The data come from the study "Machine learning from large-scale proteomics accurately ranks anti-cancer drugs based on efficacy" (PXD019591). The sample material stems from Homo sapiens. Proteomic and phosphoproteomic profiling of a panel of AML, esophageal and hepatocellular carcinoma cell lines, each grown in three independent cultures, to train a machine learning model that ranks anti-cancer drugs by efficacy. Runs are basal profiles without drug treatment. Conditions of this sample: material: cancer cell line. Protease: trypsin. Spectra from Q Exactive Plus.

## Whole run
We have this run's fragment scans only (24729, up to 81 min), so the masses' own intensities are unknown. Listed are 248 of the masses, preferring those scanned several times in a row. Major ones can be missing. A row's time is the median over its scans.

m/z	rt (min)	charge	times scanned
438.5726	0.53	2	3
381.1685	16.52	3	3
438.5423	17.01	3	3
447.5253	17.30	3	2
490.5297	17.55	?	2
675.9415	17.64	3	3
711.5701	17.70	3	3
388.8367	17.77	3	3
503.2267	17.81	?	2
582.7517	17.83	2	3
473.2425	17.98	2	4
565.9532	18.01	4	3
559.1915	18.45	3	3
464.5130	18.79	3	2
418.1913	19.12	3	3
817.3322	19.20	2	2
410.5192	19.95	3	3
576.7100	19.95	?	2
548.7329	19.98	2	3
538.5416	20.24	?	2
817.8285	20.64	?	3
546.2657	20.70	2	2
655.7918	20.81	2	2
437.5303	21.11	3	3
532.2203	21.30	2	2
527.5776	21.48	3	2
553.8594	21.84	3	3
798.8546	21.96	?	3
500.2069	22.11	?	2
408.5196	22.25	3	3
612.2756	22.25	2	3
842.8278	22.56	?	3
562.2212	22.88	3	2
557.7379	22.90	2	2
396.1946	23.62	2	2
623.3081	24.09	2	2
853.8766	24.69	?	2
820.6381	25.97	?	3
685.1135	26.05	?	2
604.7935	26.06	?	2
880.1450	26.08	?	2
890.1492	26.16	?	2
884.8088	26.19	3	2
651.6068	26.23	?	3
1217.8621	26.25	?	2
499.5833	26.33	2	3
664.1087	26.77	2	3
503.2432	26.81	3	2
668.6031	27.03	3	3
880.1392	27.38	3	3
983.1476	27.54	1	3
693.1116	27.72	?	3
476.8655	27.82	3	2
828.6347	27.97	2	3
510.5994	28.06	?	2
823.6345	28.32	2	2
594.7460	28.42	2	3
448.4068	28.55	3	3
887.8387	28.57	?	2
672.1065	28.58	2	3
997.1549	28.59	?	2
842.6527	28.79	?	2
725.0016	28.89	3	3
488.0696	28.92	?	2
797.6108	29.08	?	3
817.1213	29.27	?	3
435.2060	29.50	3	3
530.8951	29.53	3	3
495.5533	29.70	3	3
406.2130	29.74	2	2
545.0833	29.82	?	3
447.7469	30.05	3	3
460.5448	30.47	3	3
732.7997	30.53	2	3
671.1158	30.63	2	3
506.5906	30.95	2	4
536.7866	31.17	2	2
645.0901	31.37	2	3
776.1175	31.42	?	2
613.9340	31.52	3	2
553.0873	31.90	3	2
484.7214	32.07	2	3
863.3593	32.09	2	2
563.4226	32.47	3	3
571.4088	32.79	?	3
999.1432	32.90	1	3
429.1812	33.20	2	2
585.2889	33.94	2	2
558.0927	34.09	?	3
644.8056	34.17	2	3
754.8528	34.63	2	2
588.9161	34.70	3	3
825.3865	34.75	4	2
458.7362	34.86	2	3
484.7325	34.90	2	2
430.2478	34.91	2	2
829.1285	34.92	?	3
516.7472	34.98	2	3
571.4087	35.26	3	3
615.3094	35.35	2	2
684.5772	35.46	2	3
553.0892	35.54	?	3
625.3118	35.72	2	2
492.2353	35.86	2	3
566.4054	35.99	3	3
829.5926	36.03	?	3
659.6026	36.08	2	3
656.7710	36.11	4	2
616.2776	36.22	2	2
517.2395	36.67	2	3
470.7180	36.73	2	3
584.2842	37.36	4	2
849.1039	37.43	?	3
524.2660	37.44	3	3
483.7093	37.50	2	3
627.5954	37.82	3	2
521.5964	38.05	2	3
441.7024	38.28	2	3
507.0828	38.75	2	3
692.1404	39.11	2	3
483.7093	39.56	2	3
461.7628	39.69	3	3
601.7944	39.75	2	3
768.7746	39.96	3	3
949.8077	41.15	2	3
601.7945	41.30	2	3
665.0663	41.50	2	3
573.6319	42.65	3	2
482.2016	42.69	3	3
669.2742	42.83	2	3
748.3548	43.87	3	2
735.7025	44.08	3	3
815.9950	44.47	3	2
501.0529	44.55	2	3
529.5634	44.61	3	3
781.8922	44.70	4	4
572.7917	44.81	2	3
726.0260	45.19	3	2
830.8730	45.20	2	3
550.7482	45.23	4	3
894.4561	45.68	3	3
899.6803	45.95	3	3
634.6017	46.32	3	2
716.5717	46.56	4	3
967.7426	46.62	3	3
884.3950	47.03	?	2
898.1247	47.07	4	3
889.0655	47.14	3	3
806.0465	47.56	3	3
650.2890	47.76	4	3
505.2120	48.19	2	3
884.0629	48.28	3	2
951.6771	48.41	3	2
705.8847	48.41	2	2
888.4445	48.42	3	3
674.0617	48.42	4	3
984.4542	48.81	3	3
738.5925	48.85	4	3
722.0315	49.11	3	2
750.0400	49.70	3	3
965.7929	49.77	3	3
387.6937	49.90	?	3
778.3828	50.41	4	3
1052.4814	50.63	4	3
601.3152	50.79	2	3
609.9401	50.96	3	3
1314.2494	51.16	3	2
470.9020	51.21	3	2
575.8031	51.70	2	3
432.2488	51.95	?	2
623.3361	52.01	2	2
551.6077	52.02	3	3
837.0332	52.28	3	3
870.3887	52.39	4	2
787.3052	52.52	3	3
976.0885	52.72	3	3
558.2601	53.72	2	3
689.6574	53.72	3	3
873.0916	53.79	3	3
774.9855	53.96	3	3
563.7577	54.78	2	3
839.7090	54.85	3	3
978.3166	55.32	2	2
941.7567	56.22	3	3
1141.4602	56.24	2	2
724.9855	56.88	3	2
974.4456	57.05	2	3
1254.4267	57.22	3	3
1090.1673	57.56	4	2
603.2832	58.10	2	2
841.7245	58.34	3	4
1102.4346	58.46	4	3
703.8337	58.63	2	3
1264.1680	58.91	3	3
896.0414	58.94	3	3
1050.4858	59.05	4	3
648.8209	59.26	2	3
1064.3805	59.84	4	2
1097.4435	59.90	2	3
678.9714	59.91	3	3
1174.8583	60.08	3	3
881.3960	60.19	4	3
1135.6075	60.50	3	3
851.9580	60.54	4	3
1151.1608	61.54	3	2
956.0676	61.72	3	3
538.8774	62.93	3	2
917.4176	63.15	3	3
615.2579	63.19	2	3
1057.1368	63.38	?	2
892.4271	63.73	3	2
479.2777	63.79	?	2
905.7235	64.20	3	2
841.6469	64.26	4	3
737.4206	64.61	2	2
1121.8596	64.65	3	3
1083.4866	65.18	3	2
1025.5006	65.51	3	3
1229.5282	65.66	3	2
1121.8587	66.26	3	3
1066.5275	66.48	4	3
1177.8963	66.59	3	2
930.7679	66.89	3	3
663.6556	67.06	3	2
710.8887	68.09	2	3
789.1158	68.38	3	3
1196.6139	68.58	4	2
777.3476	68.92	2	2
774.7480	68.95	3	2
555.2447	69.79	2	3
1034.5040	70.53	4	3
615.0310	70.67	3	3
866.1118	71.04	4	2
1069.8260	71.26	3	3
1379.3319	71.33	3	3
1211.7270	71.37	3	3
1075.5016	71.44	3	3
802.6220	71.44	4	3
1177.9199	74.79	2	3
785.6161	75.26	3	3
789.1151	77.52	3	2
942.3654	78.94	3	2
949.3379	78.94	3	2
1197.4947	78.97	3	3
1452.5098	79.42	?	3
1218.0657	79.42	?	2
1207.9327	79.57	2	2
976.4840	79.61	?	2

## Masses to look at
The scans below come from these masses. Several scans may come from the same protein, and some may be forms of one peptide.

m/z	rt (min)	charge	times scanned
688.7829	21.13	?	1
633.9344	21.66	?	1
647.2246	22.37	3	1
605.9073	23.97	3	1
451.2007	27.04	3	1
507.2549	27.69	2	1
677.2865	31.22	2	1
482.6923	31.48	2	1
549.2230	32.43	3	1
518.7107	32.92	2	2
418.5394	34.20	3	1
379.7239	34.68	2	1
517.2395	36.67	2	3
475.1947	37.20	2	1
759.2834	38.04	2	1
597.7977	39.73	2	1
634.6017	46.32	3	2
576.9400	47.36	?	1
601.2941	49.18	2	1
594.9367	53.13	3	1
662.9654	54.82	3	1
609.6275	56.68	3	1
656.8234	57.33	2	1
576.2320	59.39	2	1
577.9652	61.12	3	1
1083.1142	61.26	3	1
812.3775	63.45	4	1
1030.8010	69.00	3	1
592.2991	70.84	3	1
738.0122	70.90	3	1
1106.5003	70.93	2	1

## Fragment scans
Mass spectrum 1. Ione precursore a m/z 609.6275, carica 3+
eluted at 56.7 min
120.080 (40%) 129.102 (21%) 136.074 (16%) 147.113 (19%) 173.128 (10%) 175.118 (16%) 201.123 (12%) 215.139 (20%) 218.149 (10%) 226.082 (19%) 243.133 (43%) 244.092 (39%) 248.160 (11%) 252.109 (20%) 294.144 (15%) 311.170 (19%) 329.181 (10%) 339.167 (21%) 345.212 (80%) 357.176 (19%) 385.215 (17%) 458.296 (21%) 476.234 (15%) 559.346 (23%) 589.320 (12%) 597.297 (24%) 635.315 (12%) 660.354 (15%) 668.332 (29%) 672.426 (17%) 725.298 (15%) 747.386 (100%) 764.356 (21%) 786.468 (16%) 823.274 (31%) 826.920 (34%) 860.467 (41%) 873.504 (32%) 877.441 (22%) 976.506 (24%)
Proposed peptide: NHSTS[Phospho]FSLSNLTLPTK
Estimated confidence: very weak
Other possibilities: NHS[Phospho]TSFSLSNLTLPTK - very weak; NHST[Phospho]SFSLSNLTLPTK - very weak; NHSTSFS[Phospho]LSNLTLPTK - very weak
Annotated peaks (first sequence):
mz,ion
120.08,imm(F)
129.10,y1-H2O
147.11,y1
248.16,y2
252.11,b2
311.17,NLT-H2O internal
329.18,NLT internal
345.21,y3
458.30,y4
559.35,y5
672.43,y6
786.47,y7
823.27,b7-H2O
873.50,y8
Likely also present: ENLISALEEAK (2+), giving y2 218.15, b2 244.09, b3 357.18, y4 476.23, y5 589.32, y6 660.35, y7 747.39, y8 860.47

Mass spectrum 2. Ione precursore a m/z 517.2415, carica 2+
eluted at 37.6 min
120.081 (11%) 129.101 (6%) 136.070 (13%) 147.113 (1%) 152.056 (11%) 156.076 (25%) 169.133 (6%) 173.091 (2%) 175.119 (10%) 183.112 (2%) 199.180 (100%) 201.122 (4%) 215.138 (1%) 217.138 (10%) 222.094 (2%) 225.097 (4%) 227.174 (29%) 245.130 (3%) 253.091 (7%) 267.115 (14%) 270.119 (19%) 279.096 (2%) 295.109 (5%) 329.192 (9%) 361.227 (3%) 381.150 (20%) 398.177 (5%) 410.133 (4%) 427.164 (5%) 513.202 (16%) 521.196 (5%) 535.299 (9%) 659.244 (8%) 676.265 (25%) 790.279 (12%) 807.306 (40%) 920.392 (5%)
Proposed peptide: IIMYDQNH
Estimated confidence: very strong
Annotated peaks:
mz,ion
156.08,y1
199.18,a2
217.14,IM-CO internal
227.17,b2
245.13,IM internal
253.09,y2-NH3
267.12,MY-CO internal
270.12,y2
279.10,YD internal
295.11,MY internal
381.15,y3-NH3
398.18,y3
410.13,MYD internal
513.20,y4
521.20,YDQN internal
659.24,y5-NH3
676.27,y5
790.28,y6-NH3
807.31,y6
920.39,y7

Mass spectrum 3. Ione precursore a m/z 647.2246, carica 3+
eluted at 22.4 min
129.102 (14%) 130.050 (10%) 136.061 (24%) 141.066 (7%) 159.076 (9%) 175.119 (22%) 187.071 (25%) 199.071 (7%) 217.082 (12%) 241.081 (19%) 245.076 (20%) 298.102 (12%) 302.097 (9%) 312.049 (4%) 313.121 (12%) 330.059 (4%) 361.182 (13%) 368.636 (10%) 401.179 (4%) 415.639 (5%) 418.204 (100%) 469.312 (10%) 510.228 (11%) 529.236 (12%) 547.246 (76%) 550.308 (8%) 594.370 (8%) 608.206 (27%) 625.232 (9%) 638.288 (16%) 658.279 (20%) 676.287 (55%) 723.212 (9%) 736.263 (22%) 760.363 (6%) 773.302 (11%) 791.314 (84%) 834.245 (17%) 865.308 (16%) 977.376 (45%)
Proposed peptide: KGS[Phospho]GS[Phospho]EQEGEDEEGGER
Estimated confidence: very strong
Annotated peaks:
mz,ion
159.08,EG-CO internal
175.12,y1
187.07,EG internal
217.08,ED-CO internal
245.08,ED internal
302.10,GED internal
361.18,y3
368.64,b7-H3PO4^2
401.18,y4-NH3
418.20,y4
529.24,y5-H2O
547.25,y5
608.21,b6-H3PO4
658.28,y6-H2O
676.29,y6
736.26,b7-H3PO4
773.30,y7-H2O
791.31,y7
834.25,b7
865.31,b8-H3PO4
977.38,y9

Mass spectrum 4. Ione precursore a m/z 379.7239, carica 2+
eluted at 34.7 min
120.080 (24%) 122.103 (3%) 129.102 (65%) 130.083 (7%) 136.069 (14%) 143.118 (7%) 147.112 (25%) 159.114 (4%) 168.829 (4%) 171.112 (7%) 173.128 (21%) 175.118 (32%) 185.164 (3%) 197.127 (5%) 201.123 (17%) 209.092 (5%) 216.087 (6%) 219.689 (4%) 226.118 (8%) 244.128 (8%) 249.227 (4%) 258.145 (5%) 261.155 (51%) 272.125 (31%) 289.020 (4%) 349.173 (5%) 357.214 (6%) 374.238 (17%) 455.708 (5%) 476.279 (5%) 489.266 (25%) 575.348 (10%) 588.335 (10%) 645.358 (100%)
Proposed peptide: IGVDINK
Estimated confidence: very strong
Annotated peaks:
mz,ion
129.10,y1-H2O
143.12,a2
147.11,y1
171.11,b2
244.13,y2-NH3
261.16,y2
272.13,GVD internal
357.21,y3-NH3
374.24,y3
489.27,y4
588.34,y5
645.36,y6

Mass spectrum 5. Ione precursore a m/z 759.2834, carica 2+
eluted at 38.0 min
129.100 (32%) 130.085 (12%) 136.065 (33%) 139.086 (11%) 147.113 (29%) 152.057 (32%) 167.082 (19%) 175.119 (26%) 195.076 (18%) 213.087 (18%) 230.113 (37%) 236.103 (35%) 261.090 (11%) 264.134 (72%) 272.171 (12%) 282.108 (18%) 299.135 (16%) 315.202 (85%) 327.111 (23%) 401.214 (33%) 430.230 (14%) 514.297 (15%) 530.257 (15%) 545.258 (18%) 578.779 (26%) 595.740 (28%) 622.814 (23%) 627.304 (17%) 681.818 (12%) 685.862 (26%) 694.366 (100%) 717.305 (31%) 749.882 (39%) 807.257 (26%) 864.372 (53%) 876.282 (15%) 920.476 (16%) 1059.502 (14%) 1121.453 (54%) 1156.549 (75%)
Proposed peptide: TQS[Phospho]PC[Carbamidomethyl]FGDDDPAK
Estimated confidence: very strong
Annotated peaks:
mz,ion
130.09,y1-NH3
147.11,y1
213.09,b2-NH3
230.11,b2
299.14,b3-H3PO4
315.20,y3
430.23,y4
545.26,y5
595.74,y11-H3PO4^2
717.31,y7
864.37,y8
1121.45,y10

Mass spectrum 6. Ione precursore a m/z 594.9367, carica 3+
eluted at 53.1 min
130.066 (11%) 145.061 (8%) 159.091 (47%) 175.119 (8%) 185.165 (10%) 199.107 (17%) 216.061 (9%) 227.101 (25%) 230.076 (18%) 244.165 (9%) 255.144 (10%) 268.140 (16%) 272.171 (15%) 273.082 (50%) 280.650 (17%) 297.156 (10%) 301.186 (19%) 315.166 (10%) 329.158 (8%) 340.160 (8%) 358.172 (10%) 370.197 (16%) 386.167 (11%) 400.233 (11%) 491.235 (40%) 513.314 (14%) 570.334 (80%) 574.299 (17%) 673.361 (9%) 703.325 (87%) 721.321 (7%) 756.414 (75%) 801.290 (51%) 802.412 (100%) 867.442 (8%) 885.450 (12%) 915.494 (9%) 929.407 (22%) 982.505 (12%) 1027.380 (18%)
Proposed peptide: [Gln->pyro-Glu]-QRPGS[Phospho]PDPEWGLQPR
Estimated confidence: very strong
Annotated peaks:
mz,ion
159.09,imm(W)
175.12,y1
199.11,PE-CO internal
227.10,PE internal
255.14,y2-NH3
268.14,b2
272.17,y2
370.20,y6-NH3^2
400.23,y3
491.24,b5-H3PO4
513.31,y4
570.33,y5
756.41,y6
801.29,b7
867.44,y7-H2O
885.45,y7
929.41,b9-H3PO4
982.51,y8
1027.38,b9

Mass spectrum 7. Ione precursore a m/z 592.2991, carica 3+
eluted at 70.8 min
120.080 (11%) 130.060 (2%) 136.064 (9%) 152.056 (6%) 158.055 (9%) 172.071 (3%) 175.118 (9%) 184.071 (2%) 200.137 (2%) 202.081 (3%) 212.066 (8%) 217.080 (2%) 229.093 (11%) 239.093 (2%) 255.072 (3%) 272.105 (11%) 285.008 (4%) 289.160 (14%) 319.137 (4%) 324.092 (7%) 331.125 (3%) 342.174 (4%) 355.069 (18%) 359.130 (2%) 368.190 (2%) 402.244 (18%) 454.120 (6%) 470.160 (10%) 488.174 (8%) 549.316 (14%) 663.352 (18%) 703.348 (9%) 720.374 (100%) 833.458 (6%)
Proposed peptide: [Carbamyl]-NNSELLNNLGNFINR
Estimated confidence: strong
Annotated peaks:
mz,ion
120.08,imm(F)
130.06,a1
158.06,b1
172.07,GN internal
175.12,y1
184.07,NS-H2O internal
202.08,NS internal
217.08,SE internal
229.09,NN internal
255.07,b2-NH3
289.16,y2
319.14,GNF internal
331.13,NSE internal
342.17,LNN internal
359.13,b3
402.24,y3
470.16,b4-H2O
488.17,b4
549.32,y4
663.35,y5
703.35,y6-NH3
720.37,y6
833.46,y7

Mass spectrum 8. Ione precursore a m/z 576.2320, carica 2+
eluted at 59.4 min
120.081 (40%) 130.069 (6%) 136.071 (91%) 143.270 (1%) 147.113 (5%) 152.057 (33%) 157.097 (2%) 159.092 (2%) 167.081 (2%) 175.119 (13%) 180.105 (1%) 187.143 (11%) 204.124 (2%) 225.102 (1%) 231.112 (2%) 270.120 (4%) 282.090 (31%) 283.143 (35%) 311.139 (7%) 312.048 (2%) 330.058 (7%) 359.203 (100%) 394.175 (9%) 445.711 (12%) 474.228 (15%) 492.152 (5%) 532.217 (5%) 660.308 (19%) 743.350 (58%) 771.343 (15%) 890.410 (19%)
Proposed peptide: YFT[Phospho]WDPSR
Estimated confidence: very strong
Annotated peaks:
mz,ion
120.08,imm(F)
159.09,imm(W)
175.12,y1
283.14,a2
311.14,b2
359.20,y3
394.18,b3-H3PO4
445.71,y7-H3PO4^2
474.23,y4
492.15,b3
660.31,y5
743.35,y6-H3PO4
890.41,y7-H3PO4

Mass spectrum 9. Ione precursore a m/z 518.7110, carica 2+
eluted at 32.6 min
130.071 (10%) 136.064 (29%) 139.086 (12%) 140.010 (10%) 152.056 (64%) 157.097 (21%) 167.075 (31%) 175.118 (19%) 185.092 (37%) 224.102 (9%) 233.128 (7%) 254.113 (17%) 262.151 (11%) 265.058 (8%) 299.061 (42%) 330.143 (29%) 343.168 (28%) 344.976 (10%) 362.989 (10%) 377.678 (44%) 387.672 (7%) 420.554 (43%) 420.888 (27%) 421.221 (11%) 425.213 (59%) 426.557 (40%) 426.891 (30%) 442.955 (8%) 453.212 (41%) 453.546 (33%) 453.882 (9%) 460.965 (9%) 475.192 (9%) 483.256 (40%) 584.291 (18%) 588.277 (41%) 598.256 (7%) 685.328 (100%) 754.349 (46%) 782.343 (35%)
Proposed peptide: SPS[Phospho]PYYSR
Estimated confidence: very strong
Annotated peaks:
mz,ion
157.10,a2
175.12,y1
185.09,b2
254.11,b3-H3PO4
262.15,y2
265.06,PS[Phospho] internal
343.17,y5^2
377.68,y6-H3PO4^2
425.21,y3
475.19,y7^2
588.28,y4
685.33,y5
754.35,y6-H3PO4

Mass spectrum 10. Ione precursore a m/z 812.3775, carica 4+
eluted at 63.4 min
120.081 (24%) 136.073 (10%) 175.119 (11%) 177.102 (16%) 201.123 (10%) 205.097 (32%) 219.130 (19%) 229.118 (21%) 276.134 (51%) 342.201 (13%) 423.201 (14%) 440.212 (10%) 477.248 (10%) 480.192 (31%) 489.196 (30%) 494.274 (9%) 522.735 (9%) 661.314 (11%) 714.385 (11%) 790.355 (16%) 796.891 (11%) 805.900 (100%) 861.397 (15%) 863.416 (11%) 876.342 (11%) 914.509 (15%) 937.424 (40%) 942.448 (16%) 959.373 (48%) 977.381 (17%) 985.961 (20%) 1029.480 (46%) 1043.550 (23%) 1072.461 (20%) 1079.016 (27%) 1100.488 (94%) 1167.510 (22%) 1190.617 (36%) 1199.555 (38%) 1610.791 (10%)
Proposed peptide: RFS[Phospho]FSGNTLVSSSADPEGHFETPIWIER
Estimated confidence: weak
Other possibilities: RFSFS[Phospho]GNTLVSSSADPEGHFETPIWIER - weak
Annotated peaks (first sequence):
mz,ion
120.08,imm(F)
175.12,y1
440.21,b8-H3PO4^2
480.19,b8-H2O^2
489.20,b8^2
796.89,y13-H2O^2
805.90,y13^2
863.42,y14^2
876.34,b7
914.51,y7
942.45,y16^2
959.37,b8-H2O
977.38,b8
985.96,y17^2
1029.48,y18^2
1043.55,y8
1072.46,b9-H2O
1079.02,y19^2
1190.62,y9
1610.79,y13

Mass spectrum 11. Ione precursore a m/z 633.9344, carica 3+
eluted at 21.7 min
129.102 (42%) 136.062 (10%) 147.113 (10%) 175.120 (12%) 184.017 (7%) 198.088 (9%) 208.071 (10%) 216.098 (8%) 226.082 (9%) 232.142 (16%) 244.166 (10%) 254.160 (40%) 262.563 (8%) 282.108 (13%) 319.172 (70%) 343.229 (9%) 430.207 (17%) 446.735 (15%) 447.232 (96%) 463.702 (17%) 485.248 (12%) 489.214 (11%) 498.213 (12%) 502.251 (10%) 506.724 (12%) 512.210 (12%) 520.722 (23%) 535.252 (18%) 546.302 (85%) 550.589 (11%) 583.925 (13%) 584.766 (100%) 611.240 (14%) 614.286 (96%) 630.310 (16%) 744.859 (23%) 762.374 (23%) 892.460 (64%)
Proposed peptide: RPSGSEQS[Phospho]DNESVQSGR
Estimated confidence: very strong
Annotated peaks:
mz,ion
175.12,y1
198.09,QS-H2O internal
216.10,QS internal
232.14,y2
254.16,b2
319.17,y3
430.21,y4-NH3
447.23,y4
463.70,b9-H3PO4^2
485.25,b5
520.72,b10-H3PO4^2
546.30,y5
614.29,b6
762.37,y7

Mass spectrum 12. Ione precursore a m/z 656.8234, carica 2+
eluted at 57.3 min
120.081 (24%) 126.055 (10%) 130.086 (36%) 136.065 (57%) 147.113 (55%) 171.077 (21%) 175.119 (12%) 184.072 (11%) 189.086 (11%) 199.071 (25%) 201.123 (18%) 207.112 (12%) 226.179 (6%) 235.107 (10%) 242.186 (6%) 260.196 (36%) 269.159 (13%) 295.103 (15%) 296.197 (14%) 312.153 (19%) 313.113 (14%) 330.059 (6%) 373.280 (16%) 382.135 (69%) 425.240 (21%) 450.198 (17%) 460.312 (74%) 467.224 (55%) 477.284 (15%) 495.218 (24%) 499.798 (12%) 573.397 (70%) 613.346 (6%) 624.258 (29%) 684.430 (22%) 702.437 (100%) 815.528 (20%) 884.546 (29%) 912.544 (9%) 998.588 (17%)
Proposed peptide: ESNS[Phospho]LEISLIK
Estimated confidence: very strong
Annotated peaks:
mz,ion
130.09,y1-NH3
147.11,y1
189.09,a2
199.07,b2-H2O
201.12,IS internal
242.19,y2-H2O
260.20,y2
313.11,b3-H2O
373.28,y3
460.31,y4
499.80,y9-H3PO4^2
573.40,y5
684.43,y6-H2O
702.44,y6
815.53,y7
884.55,y8-H3PO4
998.59,y9-H3PO4

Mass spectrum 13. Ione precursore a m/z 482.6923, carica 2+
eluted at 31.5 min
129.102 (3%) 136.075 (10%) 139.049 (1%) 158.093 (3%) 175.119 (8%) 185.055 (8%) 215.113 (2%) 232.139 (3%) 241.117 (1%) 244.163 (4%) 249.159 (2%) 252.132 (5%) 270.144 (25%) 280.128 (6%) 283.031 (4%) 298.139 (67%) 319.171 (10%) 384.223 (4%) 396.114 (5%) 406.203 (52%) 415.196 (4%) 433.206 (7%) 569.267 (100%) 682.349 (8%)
Proposed peptide: S[Phospho]DLYSSGR
Estimated confidence: very strong
Annotated peaks:
mz,ion
136.08,imm(Y)
158.09,y1-NH3
175.12,y1
185.06,b2-H3PO4
215.11,y2-NH3
232.14,y2
283.03,b2
298.14,b3-H3PO4
319.17,y3
396.11,b3
406.20,y4
569.27,y5
682.35,y6

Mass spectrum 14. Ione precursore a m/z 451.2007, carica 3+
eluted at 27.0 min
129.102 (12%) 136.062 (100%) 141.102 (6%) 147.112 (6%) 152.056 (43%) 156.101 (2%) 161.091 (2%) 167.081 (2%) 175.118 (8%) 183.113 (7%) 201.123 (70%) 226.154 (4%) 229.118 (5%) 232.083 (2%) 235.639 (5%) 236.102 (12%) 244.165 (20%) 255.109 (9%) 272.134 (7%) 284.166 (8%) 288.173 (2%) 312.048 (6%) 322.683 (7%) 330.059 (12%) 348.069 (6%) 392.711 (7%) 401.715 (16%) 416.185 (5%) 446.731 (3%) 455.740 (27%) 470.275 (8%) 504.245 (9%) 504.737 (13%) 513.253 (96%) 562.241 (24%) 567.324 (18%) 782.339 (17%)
Proposed peptide: DLDRPESQS[Phospho]PK
Estimated confidence: moderate
Other possibilities: DLDRPES[Phospho]QSPK - very weak
Annotated peaks (first sequence):
mz,ion
129.10,y1-H2O
147.11,y1
201.12,a2
226.15,y2-H2O
229.12,b2
244.17,y2
272.13,DR internal
455.74,y8-H3PO4^2
513.25,y9-H3PO4^2
562.24,y9^2

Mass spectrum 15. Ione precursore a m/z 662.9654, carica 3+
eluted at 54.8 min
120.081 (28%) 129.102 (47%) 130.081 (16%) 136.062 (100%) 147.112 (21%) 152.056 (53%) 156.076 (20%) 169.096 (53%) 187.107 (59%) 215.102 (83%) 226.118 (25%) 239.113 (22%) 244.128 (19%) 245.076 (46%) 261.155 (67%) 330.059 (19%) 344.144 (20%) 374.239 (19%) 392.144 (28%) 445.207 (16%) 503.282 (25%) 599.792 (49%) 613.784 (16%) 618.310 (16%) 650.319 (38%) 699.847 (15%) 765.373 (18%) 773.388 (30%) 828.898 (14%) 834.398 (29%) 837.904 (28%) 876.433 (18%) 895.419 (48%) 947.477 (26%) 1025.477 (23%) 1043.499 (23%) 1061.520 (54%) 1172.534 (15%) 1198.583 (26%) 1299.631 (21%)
Proposed peptide: VDEFVTHNLS[Phospho]FDEINK
Estimated confidence: very strong
Annotated peaks:
mz,ion
120.08,imm(F)
129.10,y1-H2O
147.11,y1
187.11,a2
215.10,b2
239.11,TH internal
244.13,y2-NH3
245.08,DE internal
261.16,y2
344.14,b3
374.24,y3
392.14,DEF internal
503.28,y4
599.79,y10-H3PO4^2
618.31,y5
650.32,y11-H3PO4^2
699.85,y12-H3PO4^2
765.37,y6
773.39,y13-H3PO4^2
834.40,y7-H3PO4
837.90,y14-H3PO4^2
895.42,y15-H3PO4^2
947.48,y8-H3PO4
1061.52,y9-H3PO4
1198.58,y10-H3PO4
1299.63,y11-H3PO4

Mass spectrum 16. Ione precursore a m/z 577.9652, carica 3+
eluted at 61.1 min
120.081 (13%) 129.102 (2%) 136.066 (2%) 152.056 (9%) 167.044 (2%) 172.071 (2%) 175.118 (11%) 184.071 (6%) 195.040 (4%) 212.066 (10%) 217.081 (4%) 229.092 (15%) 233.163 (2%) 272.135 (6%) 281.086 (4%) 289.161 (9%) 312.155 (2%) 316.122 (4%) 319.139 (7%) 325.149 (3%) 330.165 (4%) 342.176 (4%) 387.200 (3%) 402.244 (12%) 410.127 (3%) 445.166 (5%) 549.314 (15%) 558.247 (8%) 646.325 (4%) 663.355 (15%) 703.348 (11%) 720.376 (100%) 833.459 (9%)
Against scan 7, the neutral mass is about 43.00 Da lighter. The peaks in common include that scan's y1, y2, y3, y4, y5, y6 and y7. Shifted by that mass: that scan's b3 to 316.12, b4 to 445.17.
Proposed peptide: NNSELLNNLGNFINR
Estimated confidence: very strong
Annotated peaks:
mz,ion
120.08,imm(F)
172.07,GN internal
175.12,y1
212.07,b2-NH3
217.08,SE internal
229.09,b2
272.14,y2-NH3
289.16,y2
312.16,SEL-H2O internal
316.12,b3
319.14,GNF internal
330.17,SEL internal
342.18,LNN internal
402.24,y3
445.17,b4
549.31,y4
558.25,b5
646.33,y5-NH3
663.36,y5
703.35,y6-NH3
720.38,y6
833.46,y7

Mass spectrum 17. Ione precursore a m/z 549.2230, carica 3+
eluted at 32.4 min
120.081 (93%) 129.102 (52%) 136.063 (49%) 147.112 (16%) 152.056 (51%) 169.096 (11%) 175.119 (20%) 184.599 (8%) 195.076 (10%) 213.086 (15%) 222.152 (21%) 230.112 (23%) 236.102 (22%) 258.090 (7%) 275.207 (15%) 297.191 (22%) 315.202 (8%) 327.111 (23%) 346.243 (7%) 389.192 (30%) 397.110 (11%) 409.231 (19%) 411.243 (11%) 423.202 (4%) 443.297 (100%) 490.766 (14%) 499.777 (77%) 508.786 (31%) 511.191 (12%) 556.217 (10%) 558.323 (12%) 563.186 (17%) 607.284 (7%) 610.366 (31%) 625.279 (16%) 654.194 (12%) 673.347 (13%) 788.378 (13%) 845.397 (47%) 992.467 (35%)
Relative to scan 5, this peptide measures about 128.09 Da heavier. Recurring here: that scan's b2 and y1. Shifted by that mass: scan 5's y3 to 443.30 (y4 here), y4 to 558.32 (y5 here), y5 to 673.35 (y6 here), y7 to 845.40 (y8 here), y8 to 992.47 (y9 here).
Proposed peptide: TQS[Phospho]PC[Carbamidomethyl]FGDDDPAKK
Estimated confidence: very strong
Annotated peaks:
mz,ion
120.08,imm(F)
129.10,y1-H2O
147.11,y1
169.10,PA internal
213.09,b2-NH3
222.15,y4^2
230.11,b2
258.09,PC[Carbamidomethyl] internal
275.21,y2
297.19,PAK internal
346.24,y3
397.11,b3
423.20,y8^2
443.30,y4
556.22,b5-H3PO4
558.32,y5
625.28,y11^2
654.19,b5
673.35,y6
788.38,y7
845.40,y8
992.47,y9

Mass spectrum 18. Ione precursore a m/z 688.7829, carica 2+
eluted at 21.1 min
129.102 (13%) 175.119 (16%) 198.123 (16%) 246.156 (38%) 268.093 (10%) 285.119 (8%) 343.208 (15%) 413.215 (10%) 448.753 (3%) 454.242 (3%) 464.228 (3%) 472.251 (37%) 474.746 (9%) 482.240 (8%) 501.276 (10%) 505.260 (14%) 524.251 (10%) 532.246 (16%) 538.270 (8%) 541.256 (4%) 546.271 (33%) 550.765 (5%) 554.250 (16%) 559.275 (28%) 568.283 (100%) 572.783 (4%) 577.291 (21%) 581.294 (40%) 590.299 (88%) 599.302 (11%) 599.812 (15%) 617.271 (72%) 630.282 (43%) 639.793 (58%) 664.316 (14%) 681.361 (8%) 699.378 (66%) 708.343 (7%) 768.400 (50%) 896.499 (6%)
Proposed peptide: S[Phospho]QSKS[Phospho]PTGTPAR
Estimated confidence: moderate
Other possibilities: SQS[Phospho]KS[Phospho]PTGTPAR - very weak
Annotated peaks (first sequence):
mz,ion
175.12,y1
246.16,y2
285.12,b3-H3PO4
343.21,y3
413.22,b4-H3PO4
448.75,y9-H3PO4^2
501.28,y5
532.25,y10-H2O^2
541.26,y10^2
639.79,prec-H3PO4^2
681.36,y7-H2O
699.38,y7
768.40,y8-H3PO4
896.50,y9-H3PO4

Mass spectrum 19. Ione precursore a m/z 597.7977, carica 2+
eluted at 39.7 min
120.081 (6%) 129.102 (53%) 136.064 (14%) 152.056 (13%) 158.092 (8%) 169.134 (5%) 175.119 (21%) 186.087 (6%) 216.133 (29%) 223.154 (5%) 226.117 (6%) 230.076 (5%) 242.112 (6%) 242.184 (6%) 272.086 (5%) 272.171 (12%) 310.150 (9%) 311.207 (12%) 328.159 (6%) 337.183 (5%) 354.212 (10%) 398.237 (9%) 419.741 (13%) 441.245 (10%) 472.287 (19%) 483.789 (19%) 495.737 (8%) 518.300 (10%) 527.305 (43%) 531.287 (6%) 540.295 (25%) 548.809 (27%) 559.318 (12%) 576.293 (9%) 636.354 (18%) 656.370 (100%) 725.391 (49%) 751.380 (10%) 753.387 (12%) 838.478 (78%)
Proposed peptide: KSIKPS[Phospho]DSPR
Estimated confidence: weak
Other possibilities: KSIKPSDS[Phospho]PR - weak
Annotated peaks (first sequence):
mz,ion
158.09,y1-NH3
175.12,y1
216.13,b2
272.17,y2
311.21,b3-H2O
441.25,y8-H3PO4^2
548.81,prec-H3PO4^2

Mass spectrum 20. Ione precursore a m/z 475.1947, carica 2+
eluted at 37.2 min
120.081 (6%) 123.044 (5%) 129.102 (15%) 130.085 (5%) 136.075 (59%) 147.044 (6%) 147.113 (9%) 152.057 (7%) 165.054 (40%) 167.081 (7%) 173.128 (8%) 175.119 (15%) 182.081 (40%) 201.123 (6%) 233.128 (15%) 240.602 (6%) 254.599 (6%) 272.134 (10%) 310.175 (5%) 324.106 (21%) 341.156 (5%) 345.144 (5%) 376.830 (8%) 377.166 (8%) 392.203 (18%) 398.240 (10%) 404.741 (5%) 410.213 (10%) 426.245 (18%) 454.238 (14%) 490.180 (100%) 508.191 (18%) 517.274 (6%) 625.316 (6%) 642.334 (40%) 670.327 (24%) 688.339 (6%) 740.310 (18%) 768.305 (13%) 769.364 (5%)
Proposed peptide: RS[Phospho]PSPYY
Estimated confidence: strong
Annotated peaks:
mz,ion
136.08,imm(Y)
182.08,y1
254.60,b4^2
324.11,b2
345.14,y2
410.21,b4-H3PO4
490.18,b4-H2O
508.19,b4
670.33,b6-H3PO4
740.31,a6
768.31,b6

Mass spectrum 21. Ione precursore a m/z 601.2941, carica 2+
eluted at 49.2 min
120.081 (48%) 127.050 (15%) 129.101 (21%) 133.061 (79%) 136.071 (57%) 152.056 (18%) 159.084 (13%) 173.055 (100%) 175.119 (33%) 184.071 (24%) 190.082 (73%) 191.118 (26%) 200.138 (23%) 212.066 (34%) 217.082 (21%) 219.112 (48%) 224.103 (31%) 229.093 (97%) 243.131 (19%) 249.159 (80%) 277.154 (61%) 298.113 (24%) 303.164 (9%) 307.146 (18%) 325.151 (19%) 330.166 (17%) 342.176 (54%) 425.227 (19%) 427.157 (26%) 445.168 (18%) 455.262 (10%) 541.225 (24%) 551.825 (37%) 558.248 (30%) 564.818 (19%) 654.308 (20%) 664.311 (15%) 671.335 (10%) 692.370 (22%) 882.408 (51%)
Relative to scan 16, the neutral mass is about 530.30 Da lighter. Shared peaks include scan 16's b2, b4 and b5. Shifted by that mass: that scan's y6 to 190.08 (y2 here), y7 to 303.16 (y3 here).
Proposed peptide: NNSELLNNLGN
Estimated confidence: very strong
Annotated peaks:
mz,ion
133.06,y1
173.06,y2-NH3
190.08,y2
212.07,b2-NH3
217.08,SE internal
229.09,b2
243.13,EL internal
298.11,b3-H2O
303.16,y3
330.17,SEL internal
342.18,LNN internal
427.16,b4-H2O
445.17,b4
455.26,LLNN internal
541.23,b5-NH3
558.25,b5
654.31,b6-NH3
671.34,b6

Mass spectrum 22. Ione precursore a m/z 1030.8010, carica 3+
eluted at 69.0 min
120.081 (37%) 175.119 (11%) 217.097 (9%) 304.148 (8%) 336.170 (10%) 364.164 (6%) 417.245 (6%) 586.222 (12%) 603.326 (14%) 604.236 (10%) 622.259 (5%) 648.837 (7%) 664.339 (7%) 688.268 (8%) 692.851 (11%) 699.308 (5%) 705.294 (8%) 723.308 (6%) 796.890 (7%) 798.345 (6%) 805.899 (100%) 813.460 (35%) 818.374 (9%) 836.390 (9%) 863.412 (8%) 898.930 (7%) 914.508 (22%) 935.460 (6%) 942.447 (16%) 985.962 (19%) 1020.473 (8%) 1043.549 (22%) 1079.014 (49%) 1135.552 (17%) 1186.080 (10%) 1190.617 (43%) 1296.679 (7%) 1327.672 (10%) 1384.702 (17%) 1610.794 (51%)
Proposed peptide: FS[Phospho]FSGNTLVSSSADPEGHFETPIWIER
Estimated confidence: moderate
Other possibilities: FSFS[Phospho]GNTLVSSSADPEGHFETPIWIER - very weak
Annotated peaks (first sequence):
mz,ion
120.08,imm(F)
175.12,y1
217.10,b2-H3PO4
364.16,b3-H3PO4
417.25,y3
603.33,y4
622.26,b6-H3PO4
664.34,y10^2
692.85,y11^2
723.31,b7-H3PO4
796.89,y13-H2O^2
805.90,y13^2
813.46,y6
836.39,b8-H3PO4
863.41,y14^2
898.93,y15^2
914.51,y7
935.46,b9-H3PO4
942.45,y16^2
985.96,y17^2
1020.47,y18-H2O^2
1043.55,y8
1079.01,y19^2
1135.55,y20^2
1186.08,y21^2
1190.62,y9
1327.67,y10
1384.70,y11
1610.79,y13

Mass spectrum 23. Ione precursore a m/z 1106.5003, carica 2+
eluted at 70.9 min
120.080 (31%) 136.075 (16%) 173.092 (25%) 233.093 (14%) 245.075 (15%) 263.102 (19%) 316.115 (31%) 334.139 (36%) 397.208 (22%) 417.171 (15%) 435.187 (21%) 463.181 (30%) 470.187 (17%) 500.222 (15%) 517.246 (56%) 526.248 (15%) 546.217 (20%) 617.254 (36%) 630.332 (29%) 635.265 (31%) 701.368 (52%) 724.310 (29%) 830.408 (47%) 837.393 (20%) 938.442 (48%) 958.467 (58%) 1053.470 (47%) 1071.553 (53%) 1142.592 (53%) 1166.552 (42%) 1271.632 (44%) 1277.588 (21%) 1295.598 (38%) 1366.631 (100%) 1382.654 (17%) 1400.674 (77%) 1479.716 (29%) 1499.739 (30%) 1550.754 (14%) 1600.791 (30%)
Proposed peptide: YSTMETVEEALQEAINNNR
Estimated confidence: strong
Annotated peaks:
mz,ion
136.08,imm(Y)
233.09,b2-H2O
334.14,b3-H2O
463.18,TMET internal
500.22,y4-NH3
517.25,y4
630.33,y5
701.37,y6
830.41,y7
958.47,y8
1071.55,y9
1142.59,y10
1271.63,y11
1382.65,y12-H2O
1400.67,y12
1499.74,y13
1600.79,y14

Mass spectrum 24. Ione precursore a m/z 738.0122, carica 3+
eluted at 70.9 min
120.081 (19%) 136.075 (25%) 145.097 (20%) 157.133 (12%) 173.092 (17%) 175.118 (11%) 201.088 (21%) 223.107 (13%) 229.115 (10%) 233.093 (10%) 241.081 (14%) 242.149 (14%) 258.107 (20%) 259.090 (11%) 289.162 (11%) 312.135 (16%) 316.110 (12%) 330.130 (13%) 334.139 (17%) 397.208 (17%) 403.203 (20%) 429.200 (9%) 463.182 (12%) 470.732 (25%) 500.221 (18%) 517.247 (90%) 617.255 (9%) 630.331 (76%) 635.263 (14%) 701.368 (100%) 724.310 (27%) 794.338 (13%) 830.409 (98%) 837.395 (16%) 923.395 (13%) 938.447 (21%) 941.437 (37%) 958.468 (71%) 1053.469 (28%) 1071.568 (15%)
Same neutral mass as scan 23, at another charge and at about the same time. The peaks in common include that scan's y4, y5, y6, y7 and y8.
Proposed peptide: YSTMETVEEALQEAINNNR
Estimated confidence: very strong
Annotated peaks:
mz,ion
136.08,imm(Y)
173.09,EA-CO internal
175.12,y1
201.09,EA internal
223.11,a2
233.09,b2-H2O
241.08,EE-H2O internal
242.15,LQ internal
258.11,QE internal
259.09,EE internal
289.16,y2
330.13,EEA internal
334.14,b3-H2O
403.20,y3
429.20,VEEA internal
463.18,TMET internal
470.73,y8-H2O^2
500.22,y4-NH3
517.25,y4
630.33,y5
701.37,y6
794.34,b7-H2O
830.41,y7
941.44,y8-NH3
958.47,y8

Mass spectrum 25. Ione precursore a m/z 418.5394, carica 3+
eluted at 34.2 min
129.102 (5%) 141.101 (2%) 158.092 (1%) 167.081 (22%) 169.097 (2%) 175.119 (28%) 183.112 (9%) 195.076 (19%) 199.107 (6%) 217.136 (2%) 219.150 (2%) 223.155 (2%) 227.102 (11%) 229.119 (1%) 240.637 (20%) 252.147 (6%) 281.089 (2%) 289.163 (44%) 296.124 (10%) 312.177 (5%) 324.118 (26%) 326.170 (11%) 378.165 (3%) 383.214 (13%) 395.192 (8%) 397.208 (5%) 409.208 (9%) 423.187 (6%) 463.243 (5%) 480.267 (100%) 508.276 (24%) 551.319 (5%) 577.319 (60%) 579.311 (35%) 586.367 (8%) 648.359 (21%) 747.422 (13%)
Proposed peptide: LS[Phospho]PEVAPPAHR
Estimated confidence: very strong
Annotated peaks:
mz,ion
141.10,AP-CO internal
158.09,y1-NH3
169.10,AP internal
175.12,y1
183.11,b2-H3PO4
199.11,PE-CO internal
227.10,PE internal
229.12,EV internal
240.64,y4^2
281.09,b2
289.16,y5^2
312.18,y2
326.17,PEV internal
383.21,y3
397.21,PEVA internal
409.21,b4-H3PO4
463.24,y4-NH3
480.27,y4
508.28,b5-H3PO4
577.32,y5
579.31,b6-H3PO4
648.36,y6
747.42,y7

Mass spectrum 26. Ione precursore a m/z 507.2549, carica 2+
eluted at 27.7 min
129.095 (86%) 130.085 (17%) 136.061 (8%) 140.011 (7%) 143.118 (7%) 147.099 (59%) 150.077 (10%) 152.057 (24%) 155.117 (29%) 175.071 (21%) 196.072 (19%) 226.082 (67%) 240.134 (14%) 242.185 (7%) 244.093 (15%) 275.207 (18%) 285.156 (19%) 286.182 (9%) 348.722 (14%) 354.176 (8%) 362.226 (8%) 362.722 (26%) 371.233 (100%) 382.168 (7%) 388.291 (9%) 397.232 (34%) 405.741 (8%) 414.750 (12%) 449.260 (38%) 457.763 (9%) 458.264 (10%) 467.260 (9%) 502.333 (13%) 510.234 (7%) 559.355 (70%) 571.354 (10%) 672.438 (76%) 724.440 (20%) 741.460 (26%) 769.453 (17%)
Proposed peptide: SSS[Phospho]LGNLKK
Estimated confidence: very strong
Annotated peaks:
mz,ion
130.09,y1-NH3
175.07,b2
244.09,b3-H3PO4
275.21,y2
285.16,LGN internal
371.23,y7-H3PO4^2
388.29,y3
414.75,y8-H3PO4^2
458.26,prec-H3PO4^2
502.33,y4
559.36,y5
672.44,y6
741.46,y7-H3PO4

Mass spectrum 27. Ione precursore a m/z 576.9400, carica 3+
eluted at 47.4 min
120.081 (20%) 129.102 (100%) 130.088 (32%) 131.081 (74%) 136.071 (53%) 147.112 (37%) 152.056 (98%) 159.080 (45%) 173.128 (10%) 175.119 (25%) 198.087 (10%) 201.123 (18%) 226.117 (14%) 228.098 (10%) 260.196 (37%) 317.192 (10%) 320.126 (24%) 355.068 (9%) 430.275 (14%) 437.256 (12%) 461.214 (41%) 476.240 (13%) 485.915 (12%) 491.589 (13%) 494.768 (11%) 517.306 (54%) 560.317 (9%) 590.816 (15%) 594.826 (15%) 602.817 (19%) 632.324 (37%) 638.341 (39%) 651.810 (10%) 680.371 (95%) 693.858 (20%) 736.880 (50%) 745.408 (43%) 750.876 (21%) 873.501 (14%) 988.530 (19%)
Proposed peptide: SAS[Phospho]QSSLDKLDQELK
Estimated confidence: strong
Annotated peaks:
mz,ion
129.10,y1-H2O
130.09,y1-NH3
131.08,a2
147.11,y1
173.13,SL-CO internal
201.12,SL internal
228.10,b3-H3PO4
260.20,y2
437.26,y7^2
494.77,y8^2
594.83,y10^2
632.32,y5
638.34,y11^2
693.86,y12-NH3^2
736.88,y13-H3PO4^2
745.41,y6
873.50,y7
988.53,y8

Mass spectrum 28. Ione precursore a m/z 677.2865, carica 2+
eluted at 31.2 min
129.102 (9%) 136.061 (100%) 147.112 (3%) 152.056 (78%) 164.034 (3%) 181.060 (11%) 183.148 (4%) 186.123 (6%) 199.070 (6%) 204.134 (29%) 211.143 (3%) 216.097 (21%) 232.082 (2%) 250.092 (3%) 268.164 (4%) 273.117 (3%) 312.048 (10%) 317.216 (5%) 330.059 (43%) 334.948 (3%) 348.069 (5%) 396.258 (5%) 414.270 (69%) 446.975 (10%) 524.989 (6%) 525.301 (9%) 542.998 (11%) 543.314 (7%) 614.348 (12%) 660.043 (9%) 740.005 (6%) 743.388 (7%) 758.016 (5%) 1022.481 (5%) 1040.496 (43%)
Proposed peptide: SQGS[Phospho]GNEAEPLGK
Estimated confidence: very strong
Annotated peaks:
mz,ion
129.10,y1-H2O
147.11,y1
186.12,y2-H2O
199.07,b2-NH3
204.13,y2
216.10,b2
268.16,PLG internal
273.12,b3
317.22,y3
396.26,y4-H2O
414.27,y4
525.30,y5-H2O
543.31,y5
614.35,y6
743.39,y7
1040.50,y11-H3PO4

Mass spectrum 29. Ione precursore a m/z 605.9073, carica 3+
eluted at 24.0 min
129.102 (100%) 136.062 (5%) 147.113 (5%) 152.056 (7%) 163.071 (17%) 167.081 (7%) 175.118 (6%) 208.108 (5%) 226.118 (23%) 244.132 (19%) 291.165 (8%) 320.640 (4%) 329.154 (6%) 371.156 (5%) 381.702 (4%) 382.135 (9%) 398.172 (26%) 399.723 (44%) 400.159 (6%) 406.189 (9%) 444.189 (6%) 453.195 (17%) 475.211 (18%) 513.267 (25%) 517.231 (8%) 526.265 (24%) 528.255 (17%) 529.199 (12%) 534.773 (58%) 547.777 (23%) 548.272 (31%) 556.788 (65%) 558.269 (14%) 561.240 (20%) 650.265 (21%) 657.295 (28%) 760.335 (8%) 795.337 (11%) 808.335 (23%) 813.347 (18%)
Proposed peptide: KFDHESS[Phospho]PGTDEDKSG
Estimated confidence: moderate
Other possibilities: KFDHES[Phospho]SPGTDEDKSG - very weak
Annotated peaks (first sequence):
mz,ion
163.07,y2
291.17,y3
320.64,b5-NH3^2
329.15,b5^2
371.16,PGTD internal
382.14,DHE internal
400.16,FDH internal
406.19,y4
444.19,y9-H2O^2
453.20,y9^2
517.23,y5-H2O
528.26,b4
529.20,FDHE internal
650.27,y6
657.30,b5
795.34,y15-H3PO4^2
808.34,y8
813.35,b7-H3PO4

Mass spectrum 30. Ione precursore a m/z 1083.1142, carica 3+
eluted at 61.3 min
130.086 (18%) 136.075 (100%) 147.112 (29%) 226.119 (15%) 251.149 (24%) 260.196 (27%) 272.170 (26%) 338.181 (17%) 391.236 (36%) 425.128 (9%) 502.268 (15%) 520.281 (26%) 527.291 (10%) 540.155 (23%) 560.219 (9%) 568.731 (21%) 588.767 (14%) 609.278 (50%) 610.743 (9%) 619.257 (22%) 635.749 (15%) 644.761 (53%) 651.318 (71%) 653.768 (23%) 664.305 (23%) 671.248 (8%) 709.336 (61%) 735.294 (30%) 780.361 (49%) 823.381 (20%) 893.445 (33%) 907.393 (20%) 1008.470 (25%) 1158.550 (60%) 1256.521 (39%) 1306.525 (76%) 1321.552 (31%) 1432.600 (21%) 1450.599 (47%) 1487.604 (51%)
Proposed peptide: HLSPNDNENDTSYVIES[Phospho]DEDLEMEMLK
Estimated confidence: very strong
Annotated peaks:
mz,ion
130.09,y1-NH3
136.08,imm(Y)
147.11,y1
251.15,b2
260.20,y2
338.18,b3
391.24,y3
502.27,y4-H2O
520.28,y4
560.22,b10-NH3^2
568.73,b10^2
610.74,b11-NH3^2
619.26,b11^2
651.32,y5
653.77,b12-H2O^2
664.31,b6
735.29,b13-H2O^2
780.36,y6
893.45,y7
907.39,b8
1008.47,y8
1306.53,b12-H2O
1321.55,y11-H3PO4
1450.60,y12-H3PO4
1487.60,b13

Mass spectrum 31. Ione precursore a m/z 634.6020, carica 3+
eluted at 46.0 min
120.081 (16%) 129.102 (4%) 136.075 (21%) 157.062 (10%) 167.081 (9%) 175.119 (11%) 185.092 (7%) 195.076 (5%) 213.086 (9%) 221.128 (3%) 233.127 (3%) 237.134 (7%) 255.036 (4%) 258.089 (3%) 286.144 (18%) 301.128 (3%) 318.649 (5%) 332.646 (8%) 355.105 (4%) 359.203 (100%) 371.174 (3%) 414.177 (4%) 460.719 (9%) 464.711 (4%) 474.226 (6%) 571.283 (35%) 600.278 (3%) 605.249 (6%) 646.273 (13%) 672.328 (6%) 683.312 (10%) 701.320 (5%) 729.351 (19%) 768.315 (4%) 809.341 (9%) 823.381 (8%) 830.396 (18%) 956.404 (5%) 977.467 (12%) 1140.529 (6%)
Proposed peptide: SS[Phospho]PC[Carbamidomethyl]IHYFTGTPDPSR
Estimated confidence: moderate
Other possibilities: S[Phospho]SPC[Carbamidomethyl]IHYFTGTPDPSR - very weak
Annotated peaks (first sequence):
mz,ion
120.08,imm(F)
136.08,imm(Y)
157.06,b2-H3PO4
167.08,PS-H2O internal
175.12,y1
185.09,PS internal
213.09,PD internal
255.04,b2
258.09,PC[Carbamidomethyl] internal
286.14,y5^2
301.13,HY internal
332.65,b6-H3PO4^2
359.20,y3
371.17,PC[Carbamidomethyl]I internal
414.18,b7-H3PO4^2
474.23,y4
571.28,y5
672.33,y6
729.35,y7
830.40,y8
977.47,y9
1140.53,y10

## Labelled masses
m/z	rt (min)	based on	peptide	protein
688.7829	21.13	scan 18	S[Phospho]QSKS[Phospho]PTGTPAR (site uncertain)	TRA2A
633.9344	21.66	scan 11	RPSGSEQS[Phospho]DNESVQSGR	CTR9
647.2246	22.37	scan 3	KGS[Phospho]GS[Phospho]EQEGEDEEGGER	CTR9
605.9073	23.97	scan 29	KFDHESS[Phospho]PGTDEDKSG (site uncertain)	PPIG
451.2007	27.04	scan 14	DLDRPESQS[Phospho]PK (site uncertain)	GTF3C2
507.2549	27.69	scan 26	SSS[Phospho]LGNLKK	PPFIBP1
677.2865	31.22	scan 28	SQGS[Phospho]GNEAEPLGK	SPATS2L
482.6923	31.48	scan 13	S[Phospho]DLYSSGR	RBMX
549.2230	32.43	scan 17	TQS[Phospho]PC[Carbamidomethyl]FGDDDPAKK	SCRN1
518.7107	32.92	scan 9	SPS[Phospho]PYYSR	TRA2A (or a close relative)
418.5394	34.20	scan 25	LS[Phospho]PEVAPPAHR	SNIP1
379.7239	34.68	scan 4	IGVDINK	ADH5
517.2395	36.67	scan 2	IIMYDQNH	CTR9
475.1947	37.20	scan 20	RS[Phospho]PSPYY	TRA2A (or a close relative)
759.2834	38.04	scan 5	TQS[Phospho]PC[Carbamidomethyl]FGDDDPAK	SCRN1
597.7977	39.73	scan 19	KSIKPS[Phospho]DSPR (site uncertain)	ZNF592
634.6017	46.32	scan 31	SS[Phospho]PC[Carbamidomethyl]IHYFTGTPDPSR (site uncertain)	SCRN1
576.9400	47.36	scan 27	SAS[Phospho]QSSLDKLDQELK	SPAG9
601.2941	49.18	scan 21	NNSELLNNLGN	MARS1
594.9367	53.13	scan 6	[Gln->pyro-Glu]-QRPGS[Phospho]PDPEWGLQPR	C16orf54
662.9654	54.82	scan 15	VDEFVTHNLS[Phospho]FDEINK	ADH5
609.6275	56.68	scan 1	NHSTS[Phospho]FSLSNLTLPTK (site uncertain)	MADD
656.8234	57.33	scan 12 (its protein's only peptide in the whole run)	ESNS[Phospho]LEISLIK	NUDCD1 (rests on one peptide)
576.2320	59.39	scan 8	YFT[Phospho]WDPSR	GANAB
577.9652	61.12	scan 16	NNSELLNNLGNFINR	MARS1
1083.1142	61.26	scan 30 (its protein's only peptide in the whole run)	HLSPNDNENDTSYVIES[Phospho]DEDLEMEMLK	WRN (rests on one peptide)
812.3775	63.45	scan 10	RFS[Phospho]FSGNTLVSSSADPEGHFETPIWIER (site uncertain)	GANAB
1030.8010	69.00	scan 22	FS[Phospho]FSGNTLVSSSADPEGHFETPIWIER (site uncertain)	GANAB
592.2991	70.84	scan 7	[Carbamyl]-NNSELLNNLGNFINR	MARS1
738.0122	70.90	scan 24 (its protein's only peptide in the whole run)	YSTMETVEEALQEAINNNR	HERC5 (rests on one peptide)
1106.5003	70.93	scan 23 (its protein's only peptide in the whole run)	YSTMETVEEALQEAINNNR	HERC5 (rests on one peptide)

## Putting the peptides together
- Scans 2, 3 and 11: 3 peptides of RNA polymerase-associated protein CTR9 homolog (CTR9, Q6PD62). These scans cover residues 123-130, 939-955 and 1095-1111 of its 1173 residues.
- Scans 4 and 15: 2 peptides of Alcohol dehydrogenase class-3 (ADH5, P11766). These scans cover residues 220-226 and 342-357 of its 374 residues.
- Scans 5, 17 and 31: 3 peptides of Secernin-1 (SCRN1, Q12765). These scans cover residues 287-302 and 320-333 of its 414 residues.
- Scans 7, 16 and 21: 2 peptides of Methionine--tRNA ligase, cytoplasmic (MARS1, P56192). These scans cover residues 642-656 of its 900 residues.
- Scans 8, 10 and 22: 3 peptides of Neutral alpha-glucosidase AB (GANAB, Q14697). These scans cover residues 438-445 and 864-891 of its 944 residues.
- Scans 9, 18 and 20: 3 peptides of Transformer-2 protein homolog alpha (TRA2A, Q13595). These scans cover residues 16-27 and 259-267 of its 282 residues. 2 of the peptides could also come from a close relative.